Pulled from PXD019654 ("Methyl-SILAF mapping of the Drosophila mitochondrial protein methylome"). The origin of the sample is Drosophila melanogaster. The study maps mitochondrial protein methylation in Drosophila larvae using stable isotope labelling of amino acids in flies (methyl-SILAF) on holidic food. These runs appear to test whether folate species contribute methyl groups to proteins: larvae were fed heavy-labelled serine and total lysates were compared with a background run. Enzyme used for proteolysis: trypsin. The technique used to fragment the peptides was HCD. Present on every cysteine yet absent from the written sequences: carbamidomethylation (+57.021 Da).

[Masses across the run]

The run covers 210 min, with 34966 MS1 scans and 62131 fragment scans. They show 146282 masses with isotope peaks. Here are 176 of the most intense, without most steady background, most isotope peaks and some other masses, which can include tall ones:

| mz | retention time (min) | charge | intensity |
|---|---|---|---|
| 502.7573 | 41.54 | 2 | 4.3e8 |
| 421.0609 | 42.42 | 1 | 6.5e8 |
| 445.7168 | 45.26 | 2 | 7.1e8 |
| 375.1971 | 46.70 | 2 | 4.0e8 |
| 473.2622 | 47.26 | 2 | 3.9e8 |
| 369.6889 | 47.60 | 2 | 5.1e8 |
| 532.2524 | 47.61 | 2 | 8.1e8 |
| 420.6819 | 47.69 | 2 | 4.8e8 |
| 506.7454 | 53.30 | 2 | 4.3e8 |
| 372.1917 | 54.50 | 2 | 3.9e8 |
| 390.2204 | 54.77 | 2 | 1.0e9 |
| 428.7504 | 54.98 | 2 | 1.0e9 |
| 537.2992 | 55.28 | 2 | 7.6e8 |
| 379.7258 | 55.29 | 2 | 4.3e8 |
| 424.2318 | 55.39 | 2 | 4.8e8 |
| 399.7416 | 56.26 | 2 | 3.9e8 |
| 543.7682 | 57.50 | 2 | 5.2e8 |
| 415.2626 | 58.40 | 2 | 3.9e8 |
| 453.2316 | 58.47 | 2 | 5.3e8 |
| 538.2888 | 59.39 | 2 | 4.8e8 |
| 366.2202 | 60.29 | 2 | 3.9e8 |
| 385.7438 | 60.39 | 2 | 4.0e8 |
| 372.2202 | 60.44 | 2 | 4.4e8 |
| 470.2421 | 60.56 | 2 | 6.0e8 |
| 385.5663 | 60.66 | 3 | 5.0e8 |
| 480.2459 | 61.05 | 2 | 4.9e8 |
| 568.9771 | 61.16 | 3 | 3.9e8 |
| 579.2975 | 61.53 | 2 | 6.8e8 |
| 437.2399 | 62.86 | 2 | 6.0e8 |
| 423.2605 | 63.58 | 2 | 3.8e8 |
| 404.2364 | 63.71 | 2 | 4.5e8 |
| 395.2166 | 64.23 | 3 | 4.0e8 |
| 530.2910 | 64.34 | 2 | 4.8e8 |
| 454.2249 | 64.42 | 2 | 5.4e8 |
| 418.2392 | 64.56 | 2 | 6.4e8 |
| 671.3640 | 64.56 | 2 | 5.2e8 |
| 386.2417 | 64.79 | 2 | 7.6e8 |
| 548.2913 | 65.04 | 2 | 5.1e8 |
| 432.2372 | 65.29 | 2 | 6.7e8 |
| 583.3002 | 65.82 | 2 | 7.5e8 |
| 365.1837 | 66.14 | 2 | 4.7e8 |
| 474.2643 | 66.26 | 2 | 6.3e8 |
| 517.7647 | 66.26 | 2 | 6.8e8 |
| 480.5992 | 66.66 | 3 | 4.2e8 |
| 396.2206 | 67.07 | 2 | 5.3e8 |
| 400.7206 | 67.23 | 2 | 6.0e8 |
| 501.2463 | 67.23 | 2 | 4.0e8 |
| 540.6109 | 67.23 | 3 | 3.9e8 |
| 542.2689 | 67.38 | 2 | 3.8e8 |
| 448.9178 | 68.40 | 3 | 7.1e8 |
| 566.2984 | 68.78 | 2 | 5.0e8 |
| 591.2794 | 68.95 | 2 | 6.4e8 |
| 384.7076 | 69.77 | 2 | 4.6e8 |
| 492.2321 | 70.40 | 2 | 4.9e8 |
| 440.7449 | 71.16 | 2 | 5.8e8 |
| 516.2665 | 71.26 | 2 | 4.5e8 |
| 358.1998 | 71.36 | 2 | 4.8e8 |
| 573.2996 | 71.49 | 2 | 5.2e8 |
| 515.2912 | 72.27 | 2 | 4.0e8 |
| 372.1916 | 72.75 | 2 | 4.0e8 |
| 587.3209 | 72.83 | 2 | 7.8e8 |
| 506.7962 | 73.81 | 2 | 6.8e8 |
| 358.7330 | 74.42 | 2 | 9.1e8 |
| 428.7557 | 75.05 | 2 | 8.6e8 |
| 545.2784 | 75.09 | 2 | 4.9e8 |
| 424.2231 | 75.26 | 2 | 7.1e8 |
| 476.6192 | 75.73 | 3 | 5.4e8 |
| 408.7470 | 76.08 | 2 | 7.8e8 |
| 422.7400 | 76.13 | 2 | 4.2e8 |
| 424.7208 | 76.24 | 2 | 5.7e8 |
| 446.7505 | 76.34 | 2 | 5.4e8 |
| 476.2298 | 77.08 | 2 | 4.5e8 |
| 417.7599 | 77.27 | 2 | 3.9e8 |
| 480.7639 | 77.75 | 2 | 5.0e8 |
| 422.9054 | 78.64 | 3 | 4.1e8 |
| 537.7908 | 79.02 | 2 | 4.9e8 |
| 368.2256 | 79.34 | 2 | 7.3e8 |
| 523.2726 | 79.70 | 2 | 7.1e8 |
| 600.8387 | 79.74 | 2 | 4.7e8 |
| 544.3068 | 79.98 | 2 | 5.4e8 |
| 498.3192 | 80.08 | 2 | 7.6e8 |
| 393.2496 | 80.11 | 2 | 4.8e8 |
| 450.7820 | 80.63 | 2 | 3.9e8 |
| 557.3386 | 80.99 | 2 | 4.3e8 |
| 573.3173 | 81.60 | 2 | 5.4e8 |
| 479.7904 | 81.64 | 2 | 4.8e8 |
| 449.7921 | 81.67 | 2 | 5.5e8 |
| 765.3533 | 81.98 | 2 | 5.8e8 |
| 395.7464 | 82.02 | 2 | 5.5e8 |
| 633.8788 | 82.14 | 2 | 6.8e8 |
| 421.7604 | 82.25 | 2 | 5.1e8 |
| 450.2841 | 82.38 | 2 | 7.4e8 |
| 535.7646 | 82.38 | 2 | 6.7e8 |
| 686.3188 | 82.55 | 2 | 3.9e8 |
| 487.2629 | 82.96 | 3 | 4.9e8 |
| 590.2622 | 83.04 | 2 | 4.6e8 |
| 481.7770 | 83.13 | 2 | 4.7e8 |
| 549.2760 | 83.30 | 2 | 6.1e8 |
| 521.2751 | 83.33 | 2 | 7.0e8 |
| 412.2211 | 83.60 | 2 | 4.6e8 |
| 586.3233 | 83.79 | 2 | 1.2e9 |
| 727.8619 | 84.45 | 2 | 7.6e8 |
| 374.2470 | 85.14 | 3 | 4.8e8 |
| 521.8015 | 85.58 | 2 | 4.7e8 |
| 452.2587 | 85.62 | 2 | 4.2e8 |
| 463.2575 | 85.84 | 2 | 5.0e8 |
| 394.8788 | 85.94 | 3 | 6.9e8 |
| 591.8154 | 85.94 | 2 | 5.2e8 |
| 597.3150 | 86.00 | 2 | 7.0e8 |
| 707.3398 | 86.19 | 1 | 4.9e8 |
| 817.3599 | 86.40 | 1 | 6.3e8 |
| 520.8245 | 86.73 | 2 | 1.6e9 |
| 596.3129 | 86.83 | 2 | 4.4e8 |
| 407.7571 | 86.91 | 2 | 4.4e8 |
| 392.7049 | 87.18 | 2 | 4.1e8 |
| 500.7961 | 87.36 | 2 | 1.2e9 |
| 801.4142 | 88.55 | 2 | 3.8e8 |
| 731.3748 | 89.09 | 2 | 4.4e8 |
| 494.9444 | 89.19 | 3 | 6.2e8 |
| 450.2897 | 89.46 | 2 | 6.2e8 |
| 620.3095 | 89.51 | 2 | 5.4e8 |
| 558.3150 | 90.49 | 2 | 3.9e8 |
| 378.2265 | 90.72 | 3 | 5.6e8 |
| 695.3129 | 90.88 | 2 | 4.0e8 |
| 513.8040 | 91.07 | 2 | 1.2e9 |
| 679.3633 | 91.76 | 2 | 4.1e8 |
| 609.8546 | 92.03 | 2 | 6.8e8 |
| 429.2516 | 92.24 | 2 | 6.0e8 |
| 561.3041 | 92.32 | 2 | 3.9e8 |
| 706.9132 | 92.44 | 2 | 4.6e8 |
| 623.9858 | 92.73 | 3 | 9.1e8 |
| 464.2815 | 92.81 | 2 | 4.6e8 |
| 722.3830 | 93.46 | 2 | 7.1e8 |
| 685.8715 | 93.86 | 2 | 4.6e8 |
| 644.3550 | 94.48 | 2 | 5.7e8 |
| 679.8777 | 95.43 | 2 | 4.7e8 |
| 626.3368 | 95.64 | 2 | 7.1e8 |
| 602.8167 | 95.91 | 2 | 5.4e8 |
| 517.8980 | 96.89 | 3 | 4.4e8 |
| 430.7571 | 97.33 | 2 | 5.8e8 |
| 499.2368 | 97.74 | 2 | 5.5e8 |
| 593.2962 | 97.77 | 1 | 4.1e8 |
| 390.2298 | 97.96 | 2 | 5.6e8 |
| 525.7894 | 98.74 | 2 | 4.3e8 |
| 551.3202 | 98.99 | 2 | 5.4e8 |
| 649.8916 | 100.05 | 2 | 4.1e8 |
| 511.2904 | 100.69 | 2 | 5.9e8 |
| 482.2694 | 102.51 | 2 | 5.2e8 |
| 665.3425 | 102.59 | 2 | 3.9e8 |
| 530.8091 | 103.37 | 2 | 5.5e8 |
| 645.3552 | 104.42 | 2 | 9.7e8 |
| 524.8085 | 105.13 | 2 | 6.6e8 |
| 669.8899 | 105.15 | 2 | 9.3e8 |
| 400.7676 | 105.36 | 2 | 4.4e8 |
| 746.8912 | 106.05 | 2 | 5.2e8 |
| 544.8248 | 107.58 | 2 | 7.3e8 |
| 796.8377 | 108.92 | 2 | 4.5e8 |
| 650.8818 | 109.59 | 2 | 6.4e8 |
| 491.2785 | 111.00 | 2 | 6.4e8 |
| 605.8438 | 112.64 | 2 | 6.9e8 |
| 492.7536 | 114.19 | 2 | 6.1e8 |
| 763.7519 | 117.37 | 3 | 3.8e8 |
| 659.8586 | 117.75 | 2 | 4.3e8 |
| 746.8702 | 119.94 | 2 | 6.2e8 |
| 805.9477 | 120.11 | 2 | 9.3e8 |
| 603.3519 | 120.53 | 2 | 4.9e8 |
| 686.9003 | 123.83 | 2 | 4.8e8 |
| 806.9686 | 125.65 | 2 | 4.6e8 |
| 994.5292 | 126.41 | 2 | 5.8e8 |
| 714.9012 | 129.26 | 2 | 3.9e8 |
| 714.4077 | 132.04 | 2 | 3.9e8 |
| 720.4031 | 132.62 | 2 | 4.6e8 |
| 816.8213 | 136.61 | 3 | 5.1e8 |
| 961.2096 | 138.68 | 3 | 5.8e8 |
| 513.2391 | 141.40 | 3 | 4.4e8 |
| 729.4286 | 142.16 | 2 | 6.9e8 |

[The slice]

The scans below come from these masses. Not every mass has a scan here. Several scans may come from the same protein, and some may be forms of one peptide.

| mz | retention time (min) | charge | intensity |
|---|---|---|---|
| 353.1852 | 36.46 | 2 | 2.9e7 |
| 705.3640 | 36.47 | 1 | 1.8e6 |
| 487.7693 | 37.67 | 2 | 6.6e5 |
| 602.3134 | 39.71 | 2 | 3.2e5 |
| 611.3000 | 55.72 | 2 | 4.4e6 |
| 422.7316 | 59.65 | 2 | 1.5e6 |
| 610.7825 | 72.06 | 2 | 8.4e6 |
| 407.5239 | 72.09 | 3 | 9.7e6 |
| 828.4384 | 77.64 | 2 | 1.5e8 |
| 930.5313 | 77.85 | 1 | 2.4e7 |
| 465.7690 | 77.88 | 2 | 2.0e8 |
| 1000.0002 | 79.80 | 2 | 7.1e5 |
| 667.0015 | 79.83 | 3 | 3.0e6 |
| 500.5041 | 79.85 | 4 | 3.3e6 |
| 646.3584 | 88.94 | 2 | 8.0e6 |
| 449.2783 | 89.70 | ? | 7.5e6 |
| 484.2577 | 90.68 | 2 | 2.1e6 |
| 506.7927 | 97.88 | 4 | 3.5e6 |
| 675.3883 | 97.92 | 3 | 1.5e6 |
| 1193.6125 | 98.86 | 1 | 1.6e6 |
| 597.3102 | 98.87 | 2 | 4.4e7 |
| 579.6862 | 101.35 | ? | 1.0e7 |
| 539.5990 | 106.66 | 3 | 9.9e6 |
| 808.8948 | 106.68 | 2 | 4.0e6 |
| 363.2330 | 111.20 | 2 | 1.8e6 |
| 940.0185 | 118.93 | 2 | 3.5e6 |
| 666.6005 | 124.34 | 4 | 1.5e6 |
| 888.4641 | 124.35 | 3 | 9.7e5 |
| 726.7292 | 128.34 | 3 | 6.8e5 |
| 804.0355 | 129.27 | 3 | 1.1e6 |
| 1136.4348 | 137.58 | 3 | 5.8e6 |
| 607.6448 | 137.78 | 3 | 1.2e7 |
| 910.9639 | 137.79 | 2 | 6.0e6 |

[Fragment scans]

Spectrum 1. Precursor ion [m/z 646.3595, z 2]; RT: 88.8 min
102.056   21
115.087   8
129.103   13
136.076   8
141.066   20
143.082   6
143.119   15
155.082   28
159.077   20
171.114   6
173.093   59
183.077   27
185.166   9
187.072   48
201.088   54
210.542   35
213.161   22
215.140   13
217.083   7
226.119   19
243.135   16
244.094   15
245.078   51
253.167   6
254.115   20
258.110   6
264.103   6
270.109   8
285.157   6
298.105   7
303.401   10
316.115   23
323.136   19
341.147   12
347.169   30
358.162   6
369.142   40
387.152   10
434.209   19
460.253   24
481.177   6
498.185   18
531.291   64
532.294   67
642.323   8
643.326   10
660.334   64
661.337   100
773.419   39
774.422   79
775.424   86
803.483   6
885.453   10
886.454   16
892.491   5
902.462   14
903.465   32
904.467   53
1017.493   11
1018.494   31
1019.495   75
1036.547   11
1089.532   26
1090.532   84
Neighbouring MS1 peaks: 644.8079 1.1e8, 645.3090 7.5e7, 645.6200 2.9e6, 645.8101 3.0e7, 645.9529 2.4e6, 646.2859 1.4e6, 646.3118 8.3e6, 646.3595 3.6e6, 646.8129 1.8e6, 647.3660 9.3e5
Candidates:
1. AALGSGAQIATFGK: toss-up, 60%
2. something unlisted: toss-up, 40%
Protein: RE38146p (Dmel\CG8323, Q7JZE8), if the peptide is right
Matched peaks:
a2: 115.087
y1-H2O: 129.103
b2: 143.082
y9: 892.491
y11: 1036.547
Likely also present: EAADELEALRGD (2+, m/z 644.81): b2 201.088, y3 347.169, b4 387.152, y4 460.253, y5 531.291, y6 660.334, y7 773.419, y8 902.462

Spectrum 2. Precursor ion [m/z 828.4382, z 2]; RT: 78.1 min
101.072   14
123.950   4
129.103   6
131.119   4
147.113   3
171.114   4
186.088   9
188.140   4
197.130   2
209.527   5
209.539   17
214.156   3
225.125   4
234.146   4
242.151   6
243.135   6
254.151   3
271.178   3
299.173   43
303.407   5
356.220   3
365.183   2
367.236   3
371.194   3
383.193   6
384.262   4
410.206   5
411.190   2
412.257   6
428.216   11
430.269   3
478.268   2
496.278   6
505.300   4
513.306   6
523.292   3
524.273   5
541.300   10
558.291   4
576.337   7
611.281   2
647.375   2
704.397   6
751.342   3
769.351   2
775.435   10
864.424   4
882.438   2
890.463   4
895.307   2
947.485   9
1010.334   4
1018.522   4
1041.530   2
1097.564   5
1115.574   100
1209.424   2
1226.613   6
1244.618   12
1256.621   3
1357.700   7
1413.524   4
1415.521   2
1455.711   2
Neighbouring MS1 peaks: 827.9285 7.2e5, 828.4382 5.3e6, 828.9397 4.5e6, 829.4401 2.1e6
Candidates:
1. LGQLEPAGDAGAAGTISK: near certain, 99%
Protein: NADH-ubiquinone oxidoreductase 75 kDa subunit, mitochondrial (ND-75, Q94511)
Matched peaks:
immonium Q: 101.072
y1-H2O: 129.103
y1: 147.113
b2: 171.114
int GQ: 186.088
int QL-CO: 214.156
int LE-H2O: 225.125
y2: 234.146
int QL: 242.151
int LE: 243.135
a3: 271.178
b3: 299.173
int QLE: 371.194
a4: 384.262
b4: 412.257
int GQLE: 428.216
y4-H2O: 430.269
y5: 505.300
a5: 513.306
b5-H2O: 523.292
b5-NH3: 524.273
b5: 541.300
y13++: 558.291
y6: 576.337
y7: 647.375
y8: 704.397
y9: 775.435
y10: 890.463
y11: 947.485
y12: 1018.522
y13-H2O: 1097.564
y13: 1115.574
y14-H2O: 1226.613
y14: 1244.618
y15: 1357.700

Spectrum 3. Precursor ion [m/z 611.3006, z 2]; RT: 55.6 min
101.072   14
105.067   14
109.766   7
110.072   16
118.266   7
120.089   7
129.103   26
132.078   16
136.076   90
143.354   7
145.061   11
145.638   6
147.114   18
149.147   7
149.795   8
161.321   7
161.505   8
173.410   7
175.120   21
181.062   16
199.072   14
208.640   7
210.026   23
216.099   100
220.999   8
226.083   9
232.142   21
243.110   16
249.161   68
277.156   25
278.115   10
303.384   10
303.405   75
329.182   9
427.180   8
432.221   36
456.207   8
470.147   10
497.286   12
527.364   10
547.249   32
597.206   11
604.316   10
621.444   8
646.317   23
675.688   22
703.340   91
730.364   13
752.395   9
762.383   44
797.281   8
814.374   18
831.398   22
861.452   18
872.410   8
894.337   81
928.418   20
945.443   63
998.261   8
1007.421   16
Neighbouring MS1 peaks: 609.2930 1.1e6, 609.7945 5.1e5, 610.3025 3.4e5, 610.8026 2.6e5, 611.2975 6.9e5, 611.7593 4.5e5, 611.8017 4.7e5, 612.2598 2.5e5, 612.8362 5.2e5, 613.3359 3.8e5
Candidates:
1. LYNQGVDAEGR: near certain, 99%
Protein: RE38146p (Dmel\CG8323, Q7JZE8)
Matched peaks:
immonium Q: 101.072
immonium Y: 136.076
y1: 175.120
y2: 232.142
int NQ: 243.110
a2: 249.161
b2: 277.156
int YN: 278.115
y4: 432.221
y5: 547.249
y6: 646.317
y7: 703.340
y8-NH3: 814.374
y8: 831.398
y9-NH3: 928.418
y9: 945.443

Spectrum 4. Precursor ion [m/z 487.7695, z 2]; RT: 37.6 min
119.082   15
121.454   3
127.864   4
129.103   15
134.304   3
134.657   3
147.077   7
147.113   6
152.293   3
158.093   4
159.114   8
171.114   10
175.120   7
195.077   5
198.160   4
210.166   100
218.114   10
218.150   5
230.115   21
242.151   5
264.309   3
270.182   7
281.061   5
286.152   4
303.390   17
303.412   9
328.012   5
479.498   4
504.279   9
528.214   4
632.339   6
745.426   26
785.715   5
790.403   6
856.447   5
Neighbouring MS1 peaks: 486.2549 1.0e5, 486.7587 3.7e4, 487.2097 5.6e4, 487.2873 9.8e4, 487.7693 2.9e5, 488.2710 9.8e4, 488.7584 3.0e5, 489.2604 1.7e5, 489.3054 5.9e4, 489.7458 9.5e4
Candidates:
1. TQLQSQAAK: near certain, 99%
Protein: RE38146p (Dmel\CG8323, Q7JZE8)
Matched peaks:
y1-H2O: 129.103
y1: 147.113
y2: 218.150
b2: 230.115
y5: 504.279
y6: 632.339
y7: 745.426

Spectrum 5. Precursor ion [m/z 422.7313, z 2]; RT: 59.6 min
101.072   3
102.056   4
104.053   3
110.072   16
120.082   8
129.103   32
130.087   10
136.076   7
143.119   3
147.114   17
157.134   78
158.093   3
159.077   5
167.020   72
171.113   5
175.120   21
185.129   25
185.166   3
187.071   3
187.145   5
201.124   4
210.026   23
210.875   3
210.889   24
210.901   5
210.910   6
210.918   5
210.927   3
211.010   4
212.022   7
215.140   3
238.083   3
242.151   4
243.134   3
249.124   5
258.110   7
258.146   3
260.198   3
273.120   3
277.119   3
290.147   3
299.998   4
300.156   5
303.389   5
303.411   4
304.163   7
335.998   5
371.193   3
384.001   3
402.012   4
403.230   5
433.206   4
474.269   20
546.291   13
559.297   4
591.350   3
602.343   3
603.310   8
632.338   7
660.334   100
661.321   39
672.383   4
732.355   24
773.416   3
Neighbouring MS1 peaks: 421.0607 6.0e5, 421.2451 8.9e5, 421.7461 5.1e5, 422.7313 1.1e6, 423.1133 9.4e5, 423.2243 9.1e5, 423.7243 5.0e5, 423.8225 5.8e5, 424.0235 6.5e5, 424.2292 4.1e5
Candidates:
1. ALGEAIDR: near certain, 99%
Protein: GH24245p (Dmel\CG4610, Q9W245)
Matched peaks:
immonium E: 102.056
a2: 157.134
y1-NH3: 158.093
y1: 175.120
b2: 185.129
b3: 242.151
int GEA: 258.110
y2-NH3: 273.120
y2: 290.147
int LGE: 300.156
b4: 371.193
y3: 403.230
y4: 474.269
y5: 603.310
y6: 660.334
y7: 773.416

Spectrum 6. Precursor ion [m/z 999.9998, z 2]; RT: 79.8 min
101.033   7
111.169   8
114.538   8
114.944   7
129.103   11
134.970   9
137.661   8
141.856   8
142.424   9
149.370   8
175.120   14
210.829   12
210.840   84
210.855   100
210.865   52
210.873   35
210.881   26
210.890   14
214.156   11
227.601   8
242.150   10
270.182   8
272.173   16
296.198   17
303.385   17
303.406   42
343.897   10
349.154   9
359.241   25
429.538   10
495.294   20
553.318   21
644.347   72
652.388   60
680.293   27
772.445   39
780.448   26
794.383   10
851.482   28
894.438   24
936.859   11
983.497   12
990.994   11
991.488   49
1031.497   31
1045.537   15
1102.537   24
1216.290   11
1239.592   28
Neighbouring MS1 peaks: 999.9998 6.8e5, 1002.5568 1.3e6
Candidates:
1. QIAVGYQHAHTSMTDALR: very likely, 90%
Protein: RE38146p (Dmel\CG8323, Q7JZE8)
Matched peaks:
y1: 175.120
a2: 214.156
b2: 242.150
int GYQ: 349.154
y3: 359.241
y8: 894.438
parent-H2O++: 990.994
parent-NH3++: 991.488
y9: 1031.497
y10: 1102.537
y11: 1239.592

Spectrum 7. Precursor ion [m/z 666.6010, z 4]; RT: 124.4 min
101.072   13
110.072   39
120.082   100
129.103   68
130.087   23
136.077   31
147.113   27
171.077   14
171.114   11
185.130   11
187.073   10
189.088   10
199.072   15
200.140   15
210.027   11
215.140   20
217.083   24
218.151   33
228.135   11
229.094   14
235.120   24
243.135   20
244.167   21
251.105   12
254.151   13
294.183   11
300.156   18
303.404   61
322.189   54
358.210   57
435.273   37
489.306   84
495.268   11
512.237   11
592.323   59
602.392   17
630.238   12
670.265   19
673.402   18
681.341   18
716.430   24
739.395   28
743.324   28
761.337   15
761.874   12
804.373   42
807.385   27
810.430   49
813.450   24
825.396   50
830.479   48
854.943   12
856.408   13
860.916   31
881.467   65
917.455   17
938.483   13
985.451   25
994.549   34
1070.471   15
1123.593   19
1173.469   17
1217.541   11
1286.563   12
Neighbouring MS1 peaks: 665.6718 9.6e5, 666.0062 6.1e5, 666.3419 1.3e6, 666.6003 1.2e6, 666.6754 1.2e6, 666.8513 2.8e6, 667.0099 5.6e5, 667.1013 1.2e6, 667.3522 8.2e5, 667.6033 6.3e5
Candidates:
1. ALHIMDSGIGMTHQDLINNLGTIAK: near certain, 99%
Protein: Heat shock protein 83 (Gp93, Q9VAY2)
Matched peaks:
immonium Q: 101.072
immonium H: 110.072
y1-H2O: 129.103
y1-NH3: 130.087
y1: 147.113
b2: 185.130
y2-H2O: 200.140
y2: 218.151
int GIG: 228.135
b3: 322.189
b4: 435.273
y5: 489.306
y6: 602.392
b6: 681.341
y7: 716.430
b15++: 804.373
b8-H2O: 807.385
y8-NH3: 813.450
b8: 825.396
y8: 830.479
y16-NH3++: 854.943
b16++: 860.916
b17++: 917.455
b9: 938.483

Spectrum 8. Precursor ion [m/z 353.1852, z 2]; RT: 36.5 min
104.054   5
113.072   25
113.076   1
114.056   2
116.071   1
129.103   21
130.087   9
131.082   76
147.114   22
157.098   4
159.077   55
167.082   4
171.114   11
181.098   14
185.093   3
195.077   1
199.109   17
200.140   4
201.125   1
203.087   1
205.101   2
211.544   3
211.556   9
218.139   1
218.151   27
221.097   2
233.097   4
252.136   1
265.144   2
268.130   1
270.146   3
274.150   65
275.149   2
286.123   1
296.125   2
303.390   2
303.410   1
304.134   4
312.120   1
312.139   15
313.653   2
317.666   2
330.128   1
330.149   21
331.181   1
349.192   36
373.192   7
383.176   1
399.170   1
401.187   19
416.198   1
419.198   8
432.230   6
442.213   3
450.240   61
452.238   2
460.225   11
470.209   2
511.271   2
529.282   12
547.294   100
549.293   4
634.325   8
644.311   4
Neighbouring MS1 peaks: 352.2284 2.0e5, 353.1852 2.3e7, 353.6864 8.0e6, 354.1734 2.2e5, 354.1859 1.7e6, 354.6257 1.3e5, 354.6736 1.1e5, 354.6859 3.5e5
Candidates:
1. ASPTMAK: near certain, 99%
Protein: NADH-ubiquinone oxidoreductase 75 kDa subunit, mitochondrial (ND-75, Q94511)
Matched peaks:
immonium M: 104.054
y1-H2O: 129.103
y1-NH3: 130.087
a2: 131.082
y1: 147.114
int SP-CO: 157.098
b2: 159.077
int SP-H2O: 167.082
int PT-CO: 171.114
int PT-H2O: 181.098
int SP: 185.093
int PT: 199.109
y2-H2O: 200.140
y2-NH3: 201.125
int MA: 203.087
int TM-CO: 205.101
y2: 218.151
int TM: 233.097
y5-H2O++: 265.144
y5++: 274.150
int TMA-H2O: 286.123
int TMA: 304.134
int PTM-H2O: 312.139
y6++: 317.666
int PTM: 330.149
y3-H2O: 331.181
y3: 349.192
int PTMA: 401.187
y4-H2O: 432.230
y4: 450.240
b5-H2O: 470.209
y5-H2O: 529.282
y5: 547.294
y6: 634.325

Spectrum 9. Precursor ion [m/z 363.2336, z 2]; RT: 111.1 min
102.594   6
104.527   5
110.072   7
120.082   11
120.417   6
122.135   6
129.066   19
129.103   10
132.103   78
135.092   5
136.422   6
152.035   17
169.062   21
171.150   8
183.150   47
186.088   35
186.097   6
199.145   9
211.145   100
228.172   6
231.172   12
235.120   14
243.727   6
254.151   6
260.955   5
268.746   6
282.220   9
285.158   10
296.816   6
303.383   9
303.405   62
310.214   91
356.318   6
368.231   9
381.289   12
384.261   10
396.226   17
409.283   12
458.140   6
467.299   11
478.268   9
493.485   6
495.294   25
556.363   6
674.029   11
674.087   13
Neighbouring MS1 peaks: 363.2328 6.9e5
Candidates: unidentified

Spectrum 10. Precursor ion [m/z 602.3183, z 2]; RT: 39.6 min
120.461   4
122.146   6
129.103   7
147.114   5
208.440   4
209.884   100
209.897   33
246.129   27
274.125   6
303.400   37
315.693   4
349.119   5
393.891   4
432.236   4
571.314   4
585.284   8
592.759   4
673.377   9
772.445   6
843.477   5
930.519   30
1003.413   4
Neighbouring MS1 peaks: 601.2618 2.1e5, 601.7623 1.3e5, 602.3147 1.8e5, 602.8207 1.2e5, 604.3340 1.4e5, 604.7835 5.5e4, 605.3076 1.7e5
Candidates:
1. CISAVNKQQR: very likely, 90%
Protein: NADH-ubiquinone oxidoreductase 75 kDa subunit, mitochondrial (ND-75, Q94511)
Matched peaks:
a2: 246.129
b2: 274.125
y5: 673.377
y6: 772.445
y7: 843.477
y8: 930.519

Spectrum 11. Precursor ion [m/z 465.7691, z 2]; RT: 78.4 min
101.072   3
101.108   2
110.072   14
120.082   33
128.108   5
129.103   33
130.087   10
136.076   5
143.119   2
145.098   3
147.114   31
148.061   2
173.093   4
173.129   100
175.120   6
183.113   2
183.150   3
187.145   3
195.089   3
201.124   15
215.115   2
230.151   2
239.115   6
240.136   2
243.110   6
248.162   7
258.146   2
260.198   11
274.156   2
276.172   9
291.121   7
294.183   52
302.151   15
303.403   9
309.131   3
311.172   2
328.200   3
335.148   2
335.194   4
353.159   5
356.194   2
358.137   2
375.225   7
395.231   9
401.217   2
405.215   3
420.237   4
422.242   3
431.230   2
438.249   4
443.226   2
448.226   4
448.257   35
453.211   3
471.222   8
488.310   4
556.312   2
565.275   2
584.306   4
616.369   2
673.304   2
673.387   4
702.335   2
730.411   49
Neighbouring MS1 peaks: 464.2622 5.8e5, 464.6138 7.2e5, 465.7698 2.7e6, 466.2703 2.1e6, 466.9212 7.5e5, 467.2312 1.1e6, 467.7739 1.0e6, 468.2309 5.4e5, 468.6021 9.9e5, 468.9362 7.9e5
Candidates:
1. SIGGGAIDIK: near certain, 99%
Protein: NADH-ubiquinone oxidoreductase 75 kDa subunit, mitochondrial (ND-75, Q94511)
Matched peaks:
immonium K: 101.108
y1-H2O: 129.103
y1-NH3: 130.087
y1: 147.114
a2: 173.129
b2-H2O: 183.113
b2: 201.124
a3: 230.151
b3-H2O: 240.136
int GGGA: 243.110
b3: 258.146
y2: 260.198
y3: 375.225
b6: 443.226
y4: 488.310
b7: 556.312
y6: 616.369
y7: 673.387
y8: 730.411

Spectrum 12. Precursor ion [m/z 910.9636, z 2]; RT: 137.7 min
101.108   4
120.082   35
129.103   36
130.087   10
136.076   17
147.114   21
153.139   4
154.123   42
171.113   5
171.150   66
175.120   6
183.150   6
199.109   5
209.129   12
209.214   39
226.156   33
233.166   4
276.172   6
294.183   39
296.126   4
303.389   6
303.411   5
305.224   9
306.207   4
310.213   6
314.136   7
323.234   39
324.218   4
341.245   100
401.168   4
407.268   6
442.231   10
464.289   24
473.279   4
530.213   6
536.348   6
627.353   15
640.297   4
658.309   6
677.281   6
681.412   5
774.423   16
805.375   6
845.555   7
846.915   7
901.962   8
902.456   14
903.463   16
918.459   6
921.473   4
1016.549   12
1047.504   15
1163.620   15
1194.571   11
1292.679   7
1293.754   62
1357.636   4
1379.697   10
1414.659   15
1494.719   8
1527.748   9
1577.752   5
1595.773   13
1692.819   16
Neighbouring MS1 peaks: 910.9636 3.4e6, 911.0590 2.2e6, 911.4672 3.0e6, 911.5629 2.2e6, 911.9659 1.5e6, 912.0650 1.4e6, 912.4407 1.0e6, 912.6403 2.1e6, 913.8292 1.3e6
Candidates:
1. KPTDSEFLEFYGLFK: near certain, 99%
Protein: Acyl-CoA binding protein 4 (Acbp4, Q9VS20)
Matched peaks:
a1: 101.108
immonium F: 120.082
y1-H2O: 129.103
y1-NH3: 130.087
immonium Y: 136.076
y1: 147.114
int GL: 171.113
int PT: 199.109
b2-NH3: 209.129
b2: 226.156
y2-H2O: 276.172
y2: 294.183
int PTD-H2O: 296.126
int PTD: 314.136
int PTDS: 401.168
y3: 407.268
b4: 442.231
y4: 464.289
int PTDSE: 530.213
y5: 627.353
b6-H2O: 640.297
b6: 658.309
int PTDSEF: 677.281
y6: 774.423
b7: 805.375
y14++: 846.915
parent-H2O++: 901.962
parent-NH3++: 902.456
y7: 903.463
b8: 918.459
y8: 1016.549
b9: 1047.504
y9: 1163.620
b10: 1194.571
b11: 1357.636
y11: 1379.697
b12: 1414.659
y12: 1494.719
b13: 1527.748
y13-H2O: 1577.752
y13: 1595.773
y14: 1692.819

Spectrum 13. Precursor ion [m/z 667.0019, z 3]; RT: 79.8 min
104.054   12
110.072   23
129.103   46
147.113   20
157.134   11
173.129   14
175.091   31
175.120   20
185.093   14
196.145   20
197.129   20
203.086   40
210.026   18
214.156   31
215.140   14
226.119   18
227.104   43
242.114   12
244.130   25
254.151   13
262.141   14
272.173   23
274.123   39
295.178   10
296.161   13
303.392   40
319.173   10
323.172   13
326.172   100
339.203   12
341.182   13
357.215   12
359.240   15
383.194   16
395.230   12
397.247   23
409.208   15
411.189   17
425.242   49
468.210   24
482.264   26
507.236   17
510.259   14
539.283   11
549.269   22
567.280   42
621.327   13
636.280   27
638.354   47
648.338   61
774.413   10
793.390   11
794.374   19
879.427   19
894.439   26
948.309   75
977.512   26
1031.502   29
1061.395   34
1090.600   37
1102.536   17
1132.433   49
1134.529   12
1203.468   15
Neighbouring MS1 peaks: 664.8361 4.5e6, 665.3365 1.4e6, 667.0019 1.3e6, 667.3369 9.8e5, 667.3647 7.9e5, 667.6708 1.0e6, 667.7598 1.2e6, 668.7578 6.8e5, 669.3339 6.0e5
Same neutral mass as scan 6, at another charge and at about the same time. Recurring here: scan 6's y1, y3, y8, y9 and y10.
Candidates:
1. QIAVGYQHAHTSMTDALR: very likely, 90%
Protein: RE38146p (Dmel\CG8323, Q7JZE8)
Matched peaks:
immonium M: 104.054
immonium H: 110.072
y1: 175.120
a2: 214.156
b3-H2O: 295.178
b3-NH3: 296.161
y3: 359.240
b4-NH3: 395.230
y7: 793.390
y14++: 794.374
y16++: 879.427
y8: 894.439
y9: 1031.502
y10: 1102.536
Likely also present: DKLNNQVLFDK (2+, m/z 667.36): y1 147.113, b2 244.130, y2 262.141, b3 357.215, y3 409.208, y8 977.512, y9 1090.600

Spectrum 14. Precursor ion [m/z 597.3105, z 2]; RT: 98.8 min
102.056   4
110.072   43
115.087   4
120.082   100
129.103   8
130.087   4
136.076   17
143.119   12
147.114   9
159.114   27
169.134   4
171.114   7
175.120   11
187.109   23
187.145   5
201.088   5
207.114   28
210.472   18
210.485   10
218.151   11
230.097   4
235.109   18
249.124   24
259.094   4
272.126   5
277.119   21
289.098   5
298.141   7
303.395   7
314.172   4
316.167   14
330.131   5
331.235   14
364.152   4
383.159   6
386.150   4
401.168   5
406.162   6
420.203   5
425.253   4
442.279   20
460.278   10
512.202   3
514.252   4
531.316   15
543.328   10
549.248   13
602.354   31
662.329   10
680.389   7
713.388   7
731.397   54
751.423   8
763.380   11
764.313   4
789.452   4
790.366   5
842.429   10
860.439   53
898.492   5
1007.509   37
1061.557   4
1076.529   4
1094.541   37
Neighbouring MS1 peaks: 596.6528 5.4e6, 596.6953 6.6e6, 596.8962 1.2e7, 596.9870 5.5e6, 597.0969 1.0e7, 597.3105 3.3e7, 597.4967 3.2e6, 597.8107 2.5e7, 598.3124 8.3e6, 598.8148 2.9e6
Candidates:
1. VSFEEAAELAK: near certain, 99%
Protein: Acyl-CoA binding protein 4 (Acbp4, Q9VS20)
Matched peaks:
immonium E: 102.056
immonium F: 120.082
y1-H2O: 129.103
y1-NH3: 130.087
y1: 147.114
a2: 159.114
b2: 187.109
int EA: 201.088
int SF-CO: 207.114
y2: 218.151
int SF: 235.109
int FE-CO: 249.124
int EE: 259.094
int EAA: 272.126
int FE: 277.119
int AEL: 314.172
b3-H2O: 316.167
int EEA: 330.131
y3: 331.235
int SFE: 364.152
int EEAA: 401.168
int FEE: 406.162
y4: 460.278
y5: 531.316
y6: 602.354
y7-H2O: 713.388
y7: 731.397
y8-H2O: 842.429
y8: 860.439
y9: 1007.509
y10-H2O: 1076.529
y10: 1094.541
Likely also present: GILPNKDSSLTIENMR (3+, m/z 596.65): b2 171.114, y1 175.120, y3 420.203, y4 549.248, y5 662.329, y6 763.380

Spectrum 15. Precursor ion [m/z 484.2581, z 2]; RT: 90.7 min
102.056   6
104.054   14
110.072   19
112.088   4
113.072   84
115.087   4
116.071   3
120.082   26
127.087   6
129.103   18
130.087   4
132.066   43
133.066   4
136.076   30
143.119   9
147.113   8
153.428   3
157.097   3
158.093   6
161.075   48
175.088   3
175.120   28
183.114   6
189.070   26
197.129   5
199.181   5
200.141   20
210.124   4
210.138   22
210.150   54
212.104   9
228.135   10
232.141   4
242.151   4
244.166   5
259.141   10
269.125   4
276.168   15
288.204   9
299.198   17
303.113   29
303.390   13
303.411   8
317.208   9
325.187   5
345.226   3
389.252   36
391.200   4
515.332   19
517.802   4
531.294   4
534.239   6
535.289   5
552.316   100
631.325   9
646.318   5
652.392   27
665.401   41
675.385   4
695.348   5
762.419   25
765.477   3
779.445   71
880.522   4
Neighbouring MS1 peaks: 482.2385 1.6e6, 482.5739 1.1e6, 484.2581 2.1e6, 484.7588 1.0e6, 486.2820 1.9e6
Candidates:
1. GMNLYLTR: near certain, 99%
Protein: Puromycin-sensitive aminopeptidase (Psa-RC, E8NH92)
Matched peaks:
immonium M: 104.054
immonium R-NH3: 112.088
immonium Y: 136.076
y1-NH3: 158.093
a2: 161.075
y1: 175.120
b2: 189.070
int NL-CO: 200.141
int NL: 228.135
y2-NH3: 259.141
y2: 276.168
b3: 303.113
y3: 389.252
int NLY: 391.200
y4-NH3: 535.289
y4: 552.316
y5: 665.401
y6-NH3: 762.419
y6: 779.445

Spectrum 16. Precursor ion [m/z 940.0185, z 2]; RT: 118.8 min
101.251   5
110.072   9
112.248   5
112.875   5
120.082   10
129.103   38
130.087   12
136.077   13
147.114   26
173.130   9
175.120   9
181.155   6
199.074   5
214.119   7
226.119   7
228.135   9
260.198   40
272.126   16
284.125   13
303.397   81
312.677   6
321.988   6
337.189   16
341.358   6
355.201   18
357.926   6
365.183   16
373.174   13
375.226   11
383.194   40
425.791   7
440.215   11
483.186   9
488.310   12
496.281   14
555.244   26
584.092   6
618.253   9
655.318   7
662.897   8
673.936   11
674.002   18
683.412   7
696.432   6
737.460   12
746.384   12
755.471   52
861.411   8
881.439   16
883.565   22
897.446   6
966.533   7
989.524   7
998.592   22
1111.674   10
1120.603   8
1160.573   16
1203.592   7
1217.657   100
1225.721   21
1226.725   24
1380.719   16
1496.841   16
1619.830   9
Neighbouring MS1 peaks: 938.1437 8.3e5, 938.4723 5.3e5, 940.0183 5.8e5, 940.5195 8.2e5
Candidates:
1. [Gln->pyro-Glu]-QATVGDVNIDKPGILDLK: near certain, 99%
Protein: Acyl-CoA binding protein 4 (Acbp4, Q9VS20)
Matched peaks:
y1-H2O: 129.103
y1-NH3: 130.087
y1: 147.114
y2: 260.198
int VGD: 272.126
b3: 284.125
a4: 355.201
b4-H2O: 365.183
int TVGD: 373.174
y3: 375.226
b4: 383.194
b5: 440.215
y4: 488.310
int PGILD: 496.281
b6: 555.244
y12++: 662.897
y7-H2O: 737.460
y7: 755.471
b9: 881.439
y8: 883.565
y9: 998.592
y10: 1111.674
y11: 1225.721
y11 isotope: 1226.725
y14: 1496.841
b16: 1619.830

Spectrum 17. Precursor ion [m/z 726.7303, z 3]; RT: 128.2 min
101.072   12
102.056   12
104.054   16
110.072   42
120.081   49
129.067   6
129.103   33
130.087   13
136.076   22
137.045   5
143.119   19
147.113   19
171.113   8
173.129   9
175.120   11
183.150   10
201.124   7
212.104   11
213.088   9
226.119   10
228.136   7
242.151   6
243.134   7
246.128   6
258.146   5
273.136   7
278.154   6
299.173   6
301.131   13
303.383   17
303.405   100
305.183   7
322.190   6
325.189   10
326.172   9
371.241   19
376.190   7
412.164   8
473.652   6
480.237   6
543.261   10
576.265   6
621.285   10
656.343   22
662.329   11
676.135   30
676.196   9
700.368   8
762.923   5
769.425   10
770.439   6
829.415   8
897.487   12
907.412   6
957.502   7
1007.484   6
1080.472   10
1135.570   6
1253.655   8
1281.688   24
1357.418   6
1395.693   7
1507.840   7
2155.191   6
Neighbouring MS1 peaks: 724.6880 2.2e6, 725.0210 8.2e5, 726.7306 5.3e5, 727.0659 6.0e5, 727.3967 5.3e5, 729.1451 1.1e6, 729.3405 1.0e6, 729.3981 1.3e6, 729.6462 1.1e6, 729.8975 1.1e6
Candidates:
1. HYELLLQPNLKEFTFTGK: near certain, 99%
Protein: Puromycin-sensitive aminopeptidase (Psa-RC, E8NH92)
Matched peaks:
immonium Q: 101.072
immonium E: 102.056
immonium H: 110.072
immonium F: 120.081
y1-H2O: 129.103
y1-NH3: 130.087
immonium Y: 136.076
y1: 147.113
a2: 273.136
b2: 301.131
y3: 305.183
int PNL: 325.189
b3-H2O: 412.164
b4: 543.261
b5: 656.343
y6: 700.368
b6: 769.425
y7: 829.415
b7: 897.487
y8: 957.502
y11: 1281.688

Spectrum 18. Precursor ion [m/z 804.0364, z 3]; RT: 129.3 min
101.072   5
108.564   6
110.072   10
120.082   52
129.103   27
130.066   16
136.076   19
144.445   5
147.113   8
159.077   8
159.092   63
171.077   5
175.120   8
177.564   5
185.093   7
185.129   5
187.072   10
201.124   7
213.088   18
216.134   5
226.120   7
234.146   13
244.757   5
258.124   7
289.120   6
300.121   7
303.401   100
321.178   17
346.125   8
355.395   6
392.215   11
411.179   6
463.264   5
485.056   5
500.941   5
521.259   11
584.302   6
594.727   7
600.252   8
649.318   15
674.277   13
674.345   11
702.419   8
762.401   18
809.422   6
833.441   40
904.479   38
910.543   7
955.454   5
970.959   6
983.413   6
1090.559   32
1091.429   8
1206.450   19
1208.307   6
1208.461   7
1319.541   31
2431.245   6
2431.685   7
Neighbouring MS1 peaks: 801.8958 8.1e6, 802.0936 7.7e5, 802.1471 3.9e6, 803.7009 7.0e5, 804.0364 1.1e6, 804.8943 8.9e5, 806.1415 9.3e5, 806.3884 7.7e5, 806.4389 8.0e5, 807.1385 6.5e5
Candidates:
1. HQYGNTCTEDLWAALQEASSK at M+1: near certain, 99%
Protein: Puromycin-sensitive aminopeptidase (Psa-RC, E8NH92)
Matched peaks:
immonium Q: 101.072
immonium H: 110.072
y1-H2O: 129.103
immonium Y: 136.076
y1: 147.113
int AS: 159.077
immonium W: 159.092
int AL: 185.129
y2-H2O: 216.134
y2: 234.146
int WA: 258.124
y3: 321.178
int TED: 346.125
y4: 392.215
b3-H2O: 411.179
y5: 521.259
b10-H2O++: 594.727
b5: 600.252
y6: 649.318
y7: 762.401
y8: 833.441
y9: 904.479
y10: 1090.559
b9: 1091.429
b10: 1206.450
b11: 1319.541

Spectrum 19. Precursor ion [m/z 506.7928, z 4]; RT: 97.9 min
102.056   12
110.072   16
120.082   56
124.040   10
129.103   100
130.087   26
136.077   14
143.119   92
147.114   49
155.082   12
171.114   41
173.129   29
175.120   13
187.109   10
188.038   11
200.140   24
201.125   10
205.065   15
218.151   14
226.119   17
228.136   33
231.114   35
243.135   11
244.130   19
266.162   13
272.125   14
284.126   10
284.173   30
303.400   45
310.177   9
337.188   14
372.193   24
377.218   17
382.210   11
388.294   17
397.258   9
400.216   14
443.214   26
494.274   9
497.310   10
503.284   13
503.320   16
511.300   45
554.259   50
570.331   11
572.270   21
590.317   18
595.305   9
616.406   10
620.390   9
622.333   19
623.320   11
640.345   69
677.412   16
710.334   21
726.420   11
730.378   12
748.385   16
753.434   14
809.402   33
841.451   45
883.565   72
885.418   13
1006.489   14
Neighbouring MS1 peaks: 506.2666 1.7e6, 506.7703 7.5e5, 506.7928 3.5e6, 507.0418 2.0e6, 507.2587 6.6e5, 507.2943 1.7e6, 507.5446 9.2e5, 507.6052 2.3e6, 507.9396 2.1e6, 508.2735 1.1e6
Candidates:
1. QATVGDVNIDKPGILDLKK: near certain, 99%
Protein: Acyl-CoA binding protein 4 (Acbp4, Q9VS20)
Matched peaks:
y1-H2O: 129.103
y1-NH3: 130.087
y1: 147.114
int VGD: 272.125
b3-NH3: 284.126
b4-H2O: 382.210
y3: 388.294
y4: 503.320
b6-H2O: 554.259
b6: 572.270
y5: 616.406
y11++: 620.390
y12++: 677.412
y8: 883.565
Likely also present: AVVQVFEGTSGIDAK (3+, m/z 507.61): b2 171.114, y2 218.151, b5 497.310, y5 503.284, y6 590.317, y8 748.385

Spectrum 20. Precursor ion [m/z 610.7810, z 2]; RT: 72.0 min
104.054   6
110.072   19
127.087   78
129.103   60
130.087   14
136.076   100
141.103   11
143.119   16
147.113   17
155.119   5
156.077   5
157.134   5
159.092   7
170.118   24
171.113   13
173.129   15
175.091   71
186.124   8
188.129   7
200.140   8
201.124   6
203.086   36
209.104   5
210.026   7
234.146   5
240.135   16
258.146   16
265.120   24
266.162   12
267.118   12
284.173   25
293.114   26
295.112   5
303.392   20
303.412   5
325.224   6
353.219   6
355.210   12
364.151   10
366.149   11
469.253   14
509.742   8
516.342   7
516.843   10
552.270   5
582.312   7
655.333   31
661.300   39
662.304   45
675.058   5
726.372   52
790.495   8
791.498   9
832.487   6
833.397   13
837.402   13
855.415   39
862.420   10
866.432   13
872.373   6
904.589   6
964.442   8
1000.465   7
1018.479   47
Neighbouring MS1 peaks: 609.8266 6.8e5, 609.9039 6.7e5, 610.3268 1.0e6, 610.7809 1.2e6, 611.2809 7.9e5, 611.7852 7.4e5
Candidates:
1. AMYEAWNAHK: near certain, 99%
Protein: Acyl-CoA binding protein 4 (Acbp4, Q9VS20)
Matched peaks:
immonium M: 104.054
immonium H: 110.072
y1-H2O: 129.103
y1-NH3: 130.087
immonium Y: 136.076
y1: 147.113
immonium W: 159.092
a2: 175.091
b2: 203.086
int AH: 209.104
int YE-CO: 265.120
y2-H2O: 266.162
int MY-CO: 267.118
y2: 284.173
int YE: 293.114
int MY: 295.112
y3: 355.210
int YEA: 364.151
b3: 366.149
y4: 469.253
y8++: 509.742
y5: 655.333
y6: 726.372
y7-H2O: 837.402
y7: 855.415
y8-H2O: 1000.465
y8: 1018.479

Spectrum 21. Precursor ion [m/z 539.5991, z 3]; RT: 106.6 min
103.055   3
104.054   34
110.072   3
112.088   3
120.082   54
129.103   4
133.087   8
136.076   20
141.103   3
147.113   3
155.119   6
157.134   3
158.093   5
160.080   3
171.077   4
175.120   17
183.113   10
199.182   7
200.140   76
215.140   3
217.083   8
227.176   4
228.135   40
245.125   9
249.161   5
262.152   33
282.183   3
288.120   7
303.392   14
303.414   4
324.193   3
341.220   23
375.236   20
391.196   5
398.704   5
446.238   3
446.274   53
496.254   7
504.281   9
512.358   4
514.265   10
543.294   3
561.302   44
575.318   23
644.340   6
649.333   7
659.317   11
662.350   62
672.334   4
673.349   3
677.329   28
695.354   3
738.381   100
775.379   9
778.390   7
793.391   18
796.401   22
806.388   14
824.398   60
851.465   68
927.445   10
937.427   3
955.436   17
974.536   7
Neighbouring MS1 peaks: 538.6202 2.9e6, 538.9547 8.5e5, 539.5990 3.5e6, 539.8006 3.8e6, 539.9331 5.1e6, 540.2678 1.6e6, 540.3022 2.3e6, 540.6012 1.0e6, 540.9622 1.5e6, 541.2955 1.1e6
Candidates:
1. ELRDYFMTDAISR: near certain, 99%
Protein: NADH-ubiquinone oxidoreductase 75 kDa subunit, mitochondrial (ND-75, Q94511)
Matched peaks:
immonium M: 104.054
immonium R-NH3: 112.088
immonium F: 120.082
immonium Y: 136.076
y1-NH3: 158.093
y1: 175.120
a2: 215.140
int TD: 217.083
y2-NH3: 245.125
y2: 262.152
int TDA: 288.120
y3: 375.236
y4: 446.274
b4-H2O: 496.254
b4: 514.265
y5-H2O: 543.294
y5: 561.302
y6-H2O: 644.340
a5: 649.333
b5-H2O: 659.317
y6: 662.350
b5: 677.329
y7-H2O: 775.379
y7: 793.391
a6: 796.401
b6-H2O: 806.388
b6: 824.398
a7: 927.445
b7-H2O: 937.427
b7: 955.436
Likely also present: NLIYALESR (2+, m/z 539.80): b2 228.135, b3 341.220, y3 391.196, b4 504.281, b5 575.318, y6 738.381, y7 851.465

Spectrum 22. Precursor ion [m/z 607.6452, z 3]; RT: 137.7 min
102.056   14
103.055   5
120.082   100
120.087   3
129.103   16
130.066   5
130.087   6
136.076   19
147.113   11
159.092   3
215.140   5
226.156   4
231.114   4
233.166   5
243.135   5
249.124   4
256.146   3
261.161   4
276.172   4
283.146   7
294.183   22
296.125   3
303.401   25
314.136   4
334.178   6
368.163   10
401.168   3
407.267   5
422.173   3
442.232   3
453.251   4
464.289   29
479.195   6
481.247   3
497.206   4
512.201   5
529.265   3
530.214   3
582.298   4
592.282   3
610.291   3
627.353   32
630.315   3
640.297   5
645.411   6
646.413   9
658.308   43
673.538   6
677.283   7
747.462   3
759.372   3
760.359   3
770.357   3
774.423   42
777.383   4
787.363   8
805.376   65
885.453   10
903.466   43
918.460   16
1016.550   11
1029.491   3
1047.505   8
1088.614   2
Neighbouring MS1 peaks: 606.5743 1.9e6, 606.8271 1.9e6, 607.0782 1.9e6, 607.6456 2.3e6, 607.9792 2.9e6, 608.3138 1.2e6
The same neutral mass as scan 12, at another charge and at about the same time. Shared peaks include that scan's y1, y2, y3, y4, y5, y6, y7 and y8.
Candidates:
1. KPTDSEFLEFYGLFK: near certain, 99%
Protein: Acyl-CoA binding protein 4 (Acbp4, Q9VS20)
Matched peaks:
immonium E: 102.056
immonium F: 120.082
y1-H2O: 129.103
y1-NH3: 130.087
immonium Y: 136.076
y1: 147.113
int LE-CO: 215.140
b2: 226.156
int FL-CO: 233.166
int LE: 243.135
int FL: 261.161
y2-H2O: 276.172
y2: 294.183
int PTD-H2O: 296.125
int PTD: 314.136
int YGL: 334.178
int FYG: 368.163
int PTDS: 401.168
y3: 407.267
b4: 442.232
y4: 464.289
int FYGL: 481.247
int EFYG: 497.206
b5: 529.265
int PTDSE: 530.214
y5: 627.353
a6: 630.315
b6-H2O: 640.297
b6: 658.308
int PTDSEF: 677.283
y6: 774.423
a7: 777.383
b7-H2O: 787.363
b7: 805.376
y7-H2O: 885.453
y7: 903.466
b8: 918.460
y8: 1016.550
b9-H2O: 1029.491
b9: 1047.505

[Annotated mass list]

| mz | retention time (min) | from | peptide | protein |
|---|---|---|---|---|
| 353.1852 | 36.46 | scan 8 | ASPTMAK | ND-75 |
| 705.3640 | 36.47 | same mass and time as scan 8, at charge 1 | ASPTMAK | ND-75 |
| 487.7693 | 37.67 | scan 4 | TQLQSQAAK | RE38146p (Q7JZE8) |
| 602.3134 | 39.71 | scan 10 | CISAVNKQQR | ND-75 |
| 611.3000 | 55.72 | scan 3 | LYNQGVDAEGR | RE38146p (Q7JZE8) |
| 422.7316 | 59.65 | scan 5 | ALGEAIDR | GH24245p (Q9W245) |
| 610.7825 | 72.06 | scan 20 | AMYEAWNAHK | Acbp4 |
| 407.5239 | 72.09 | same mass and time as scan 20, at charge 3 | AMYEAWNAHK | Acbp4 |
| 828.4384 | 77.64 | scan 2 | LGQLEPAGDAGAAGTISK | ND-75 |
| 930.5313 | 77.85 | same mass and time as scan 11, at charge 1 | SIGGGAIDIK | ND-75 |
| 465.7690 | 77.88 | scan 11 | SIGGGAIDIK | ND-75 |
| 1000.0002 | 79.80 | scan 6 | QIAVGYQHAHTSMTDALR | RE38146p (Q7JZE8) |
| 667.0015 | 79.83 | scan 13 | QIAVGYQHAHTSMTDALR | RE38146p (Q7JZE8) |
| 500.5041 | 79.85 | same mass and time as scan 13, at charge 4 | QIAVGYQHAHTSMTDALR | RE38146p (Q7JZE8) |
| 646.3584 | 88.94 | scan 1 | AALGSGAQIATFGK (uncertain) | RE38146p (Q7JZE8), if the peptide is right |
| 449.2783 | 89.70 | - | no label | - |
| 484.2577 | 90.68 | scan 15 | GMNLYLTR | Psa-RC |
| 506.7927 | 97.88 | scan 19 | QATVGDVNIDKPGILDLKK | Acbp4 |
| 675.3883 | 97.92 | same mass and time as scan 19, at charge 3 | QATVGDVNIDKPGILDLKK | Acbp4 |
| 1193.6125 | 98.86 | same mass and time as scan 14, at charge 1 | VSFEEAAELAK | Acbp4 |
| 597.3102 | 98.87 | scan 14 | VSFEEAAELAK | Acbp4 |
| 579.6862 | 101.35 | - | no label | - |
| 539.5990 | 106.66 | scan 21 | ELRDYFMTDAISR | ND-75 |
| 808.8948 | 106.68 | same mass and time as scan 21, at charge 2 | ELRDYFMTDAISR | ND-75 |
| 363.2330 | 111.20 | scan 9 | no label | - |
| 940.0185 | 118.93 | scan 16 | [Gln->pyro-Glu]-QATVGDVNIDKPGILDLK | Acbp4 |
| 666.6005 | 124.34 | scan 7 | ALHIMDSGIGMTHQDLINNLGTIAK | Gp93 |
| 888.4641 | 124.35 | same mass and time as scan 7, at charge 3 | ALHIMDSGIGMTHQDLINNLGTIAK | Gp93 |
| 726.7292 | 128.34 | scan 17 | HYELLLQPNLKEFTFTGK | Psa-RC |
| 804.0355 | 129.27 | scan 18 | HQYGNTCTEDLWAALQEASSK at M+1 | Psa-RC |
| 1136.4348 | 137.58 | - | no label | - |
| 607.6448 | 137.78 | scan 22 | KPTDSEFLEFYGLFK | Acbp4 |
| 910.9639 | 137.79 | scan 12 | KPTDSEFLEFYGLFK | Acbp4 |

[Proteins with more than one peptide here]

- Scans 2, 8, 10, 11 and 21: 5 peptides of NADH-ubiquinone oxidoreductase 75 kDa subunit, mitochondrial (ND-75, Q94511). These scans cover residues 662-689 and 692-721 of its 731 residues.
- Scans 3, 4, 6 and 13: 3 peptides of RE38146p (Dmel\CG8323, Q7JZE8). These scans cover residues 131-157 and 235-245 of its 303 residues. Scan 1 may belong here too.
- Scans 12, 14, 16, 19, 20 and 22: 5 peptides of Acyl-CoA binding protein 4 (Acbp4, Q9VS20). These scans cover residues 2-12, 17-50 and 52-61 of its 84 residues.
- Scans 15, 17 and 18: 3 peptides of Puromycin-sensitive aminopeptidase (Psa-RC, E8NH92). These scans cover residues 227-244 and 623-651 of its 1075 residues.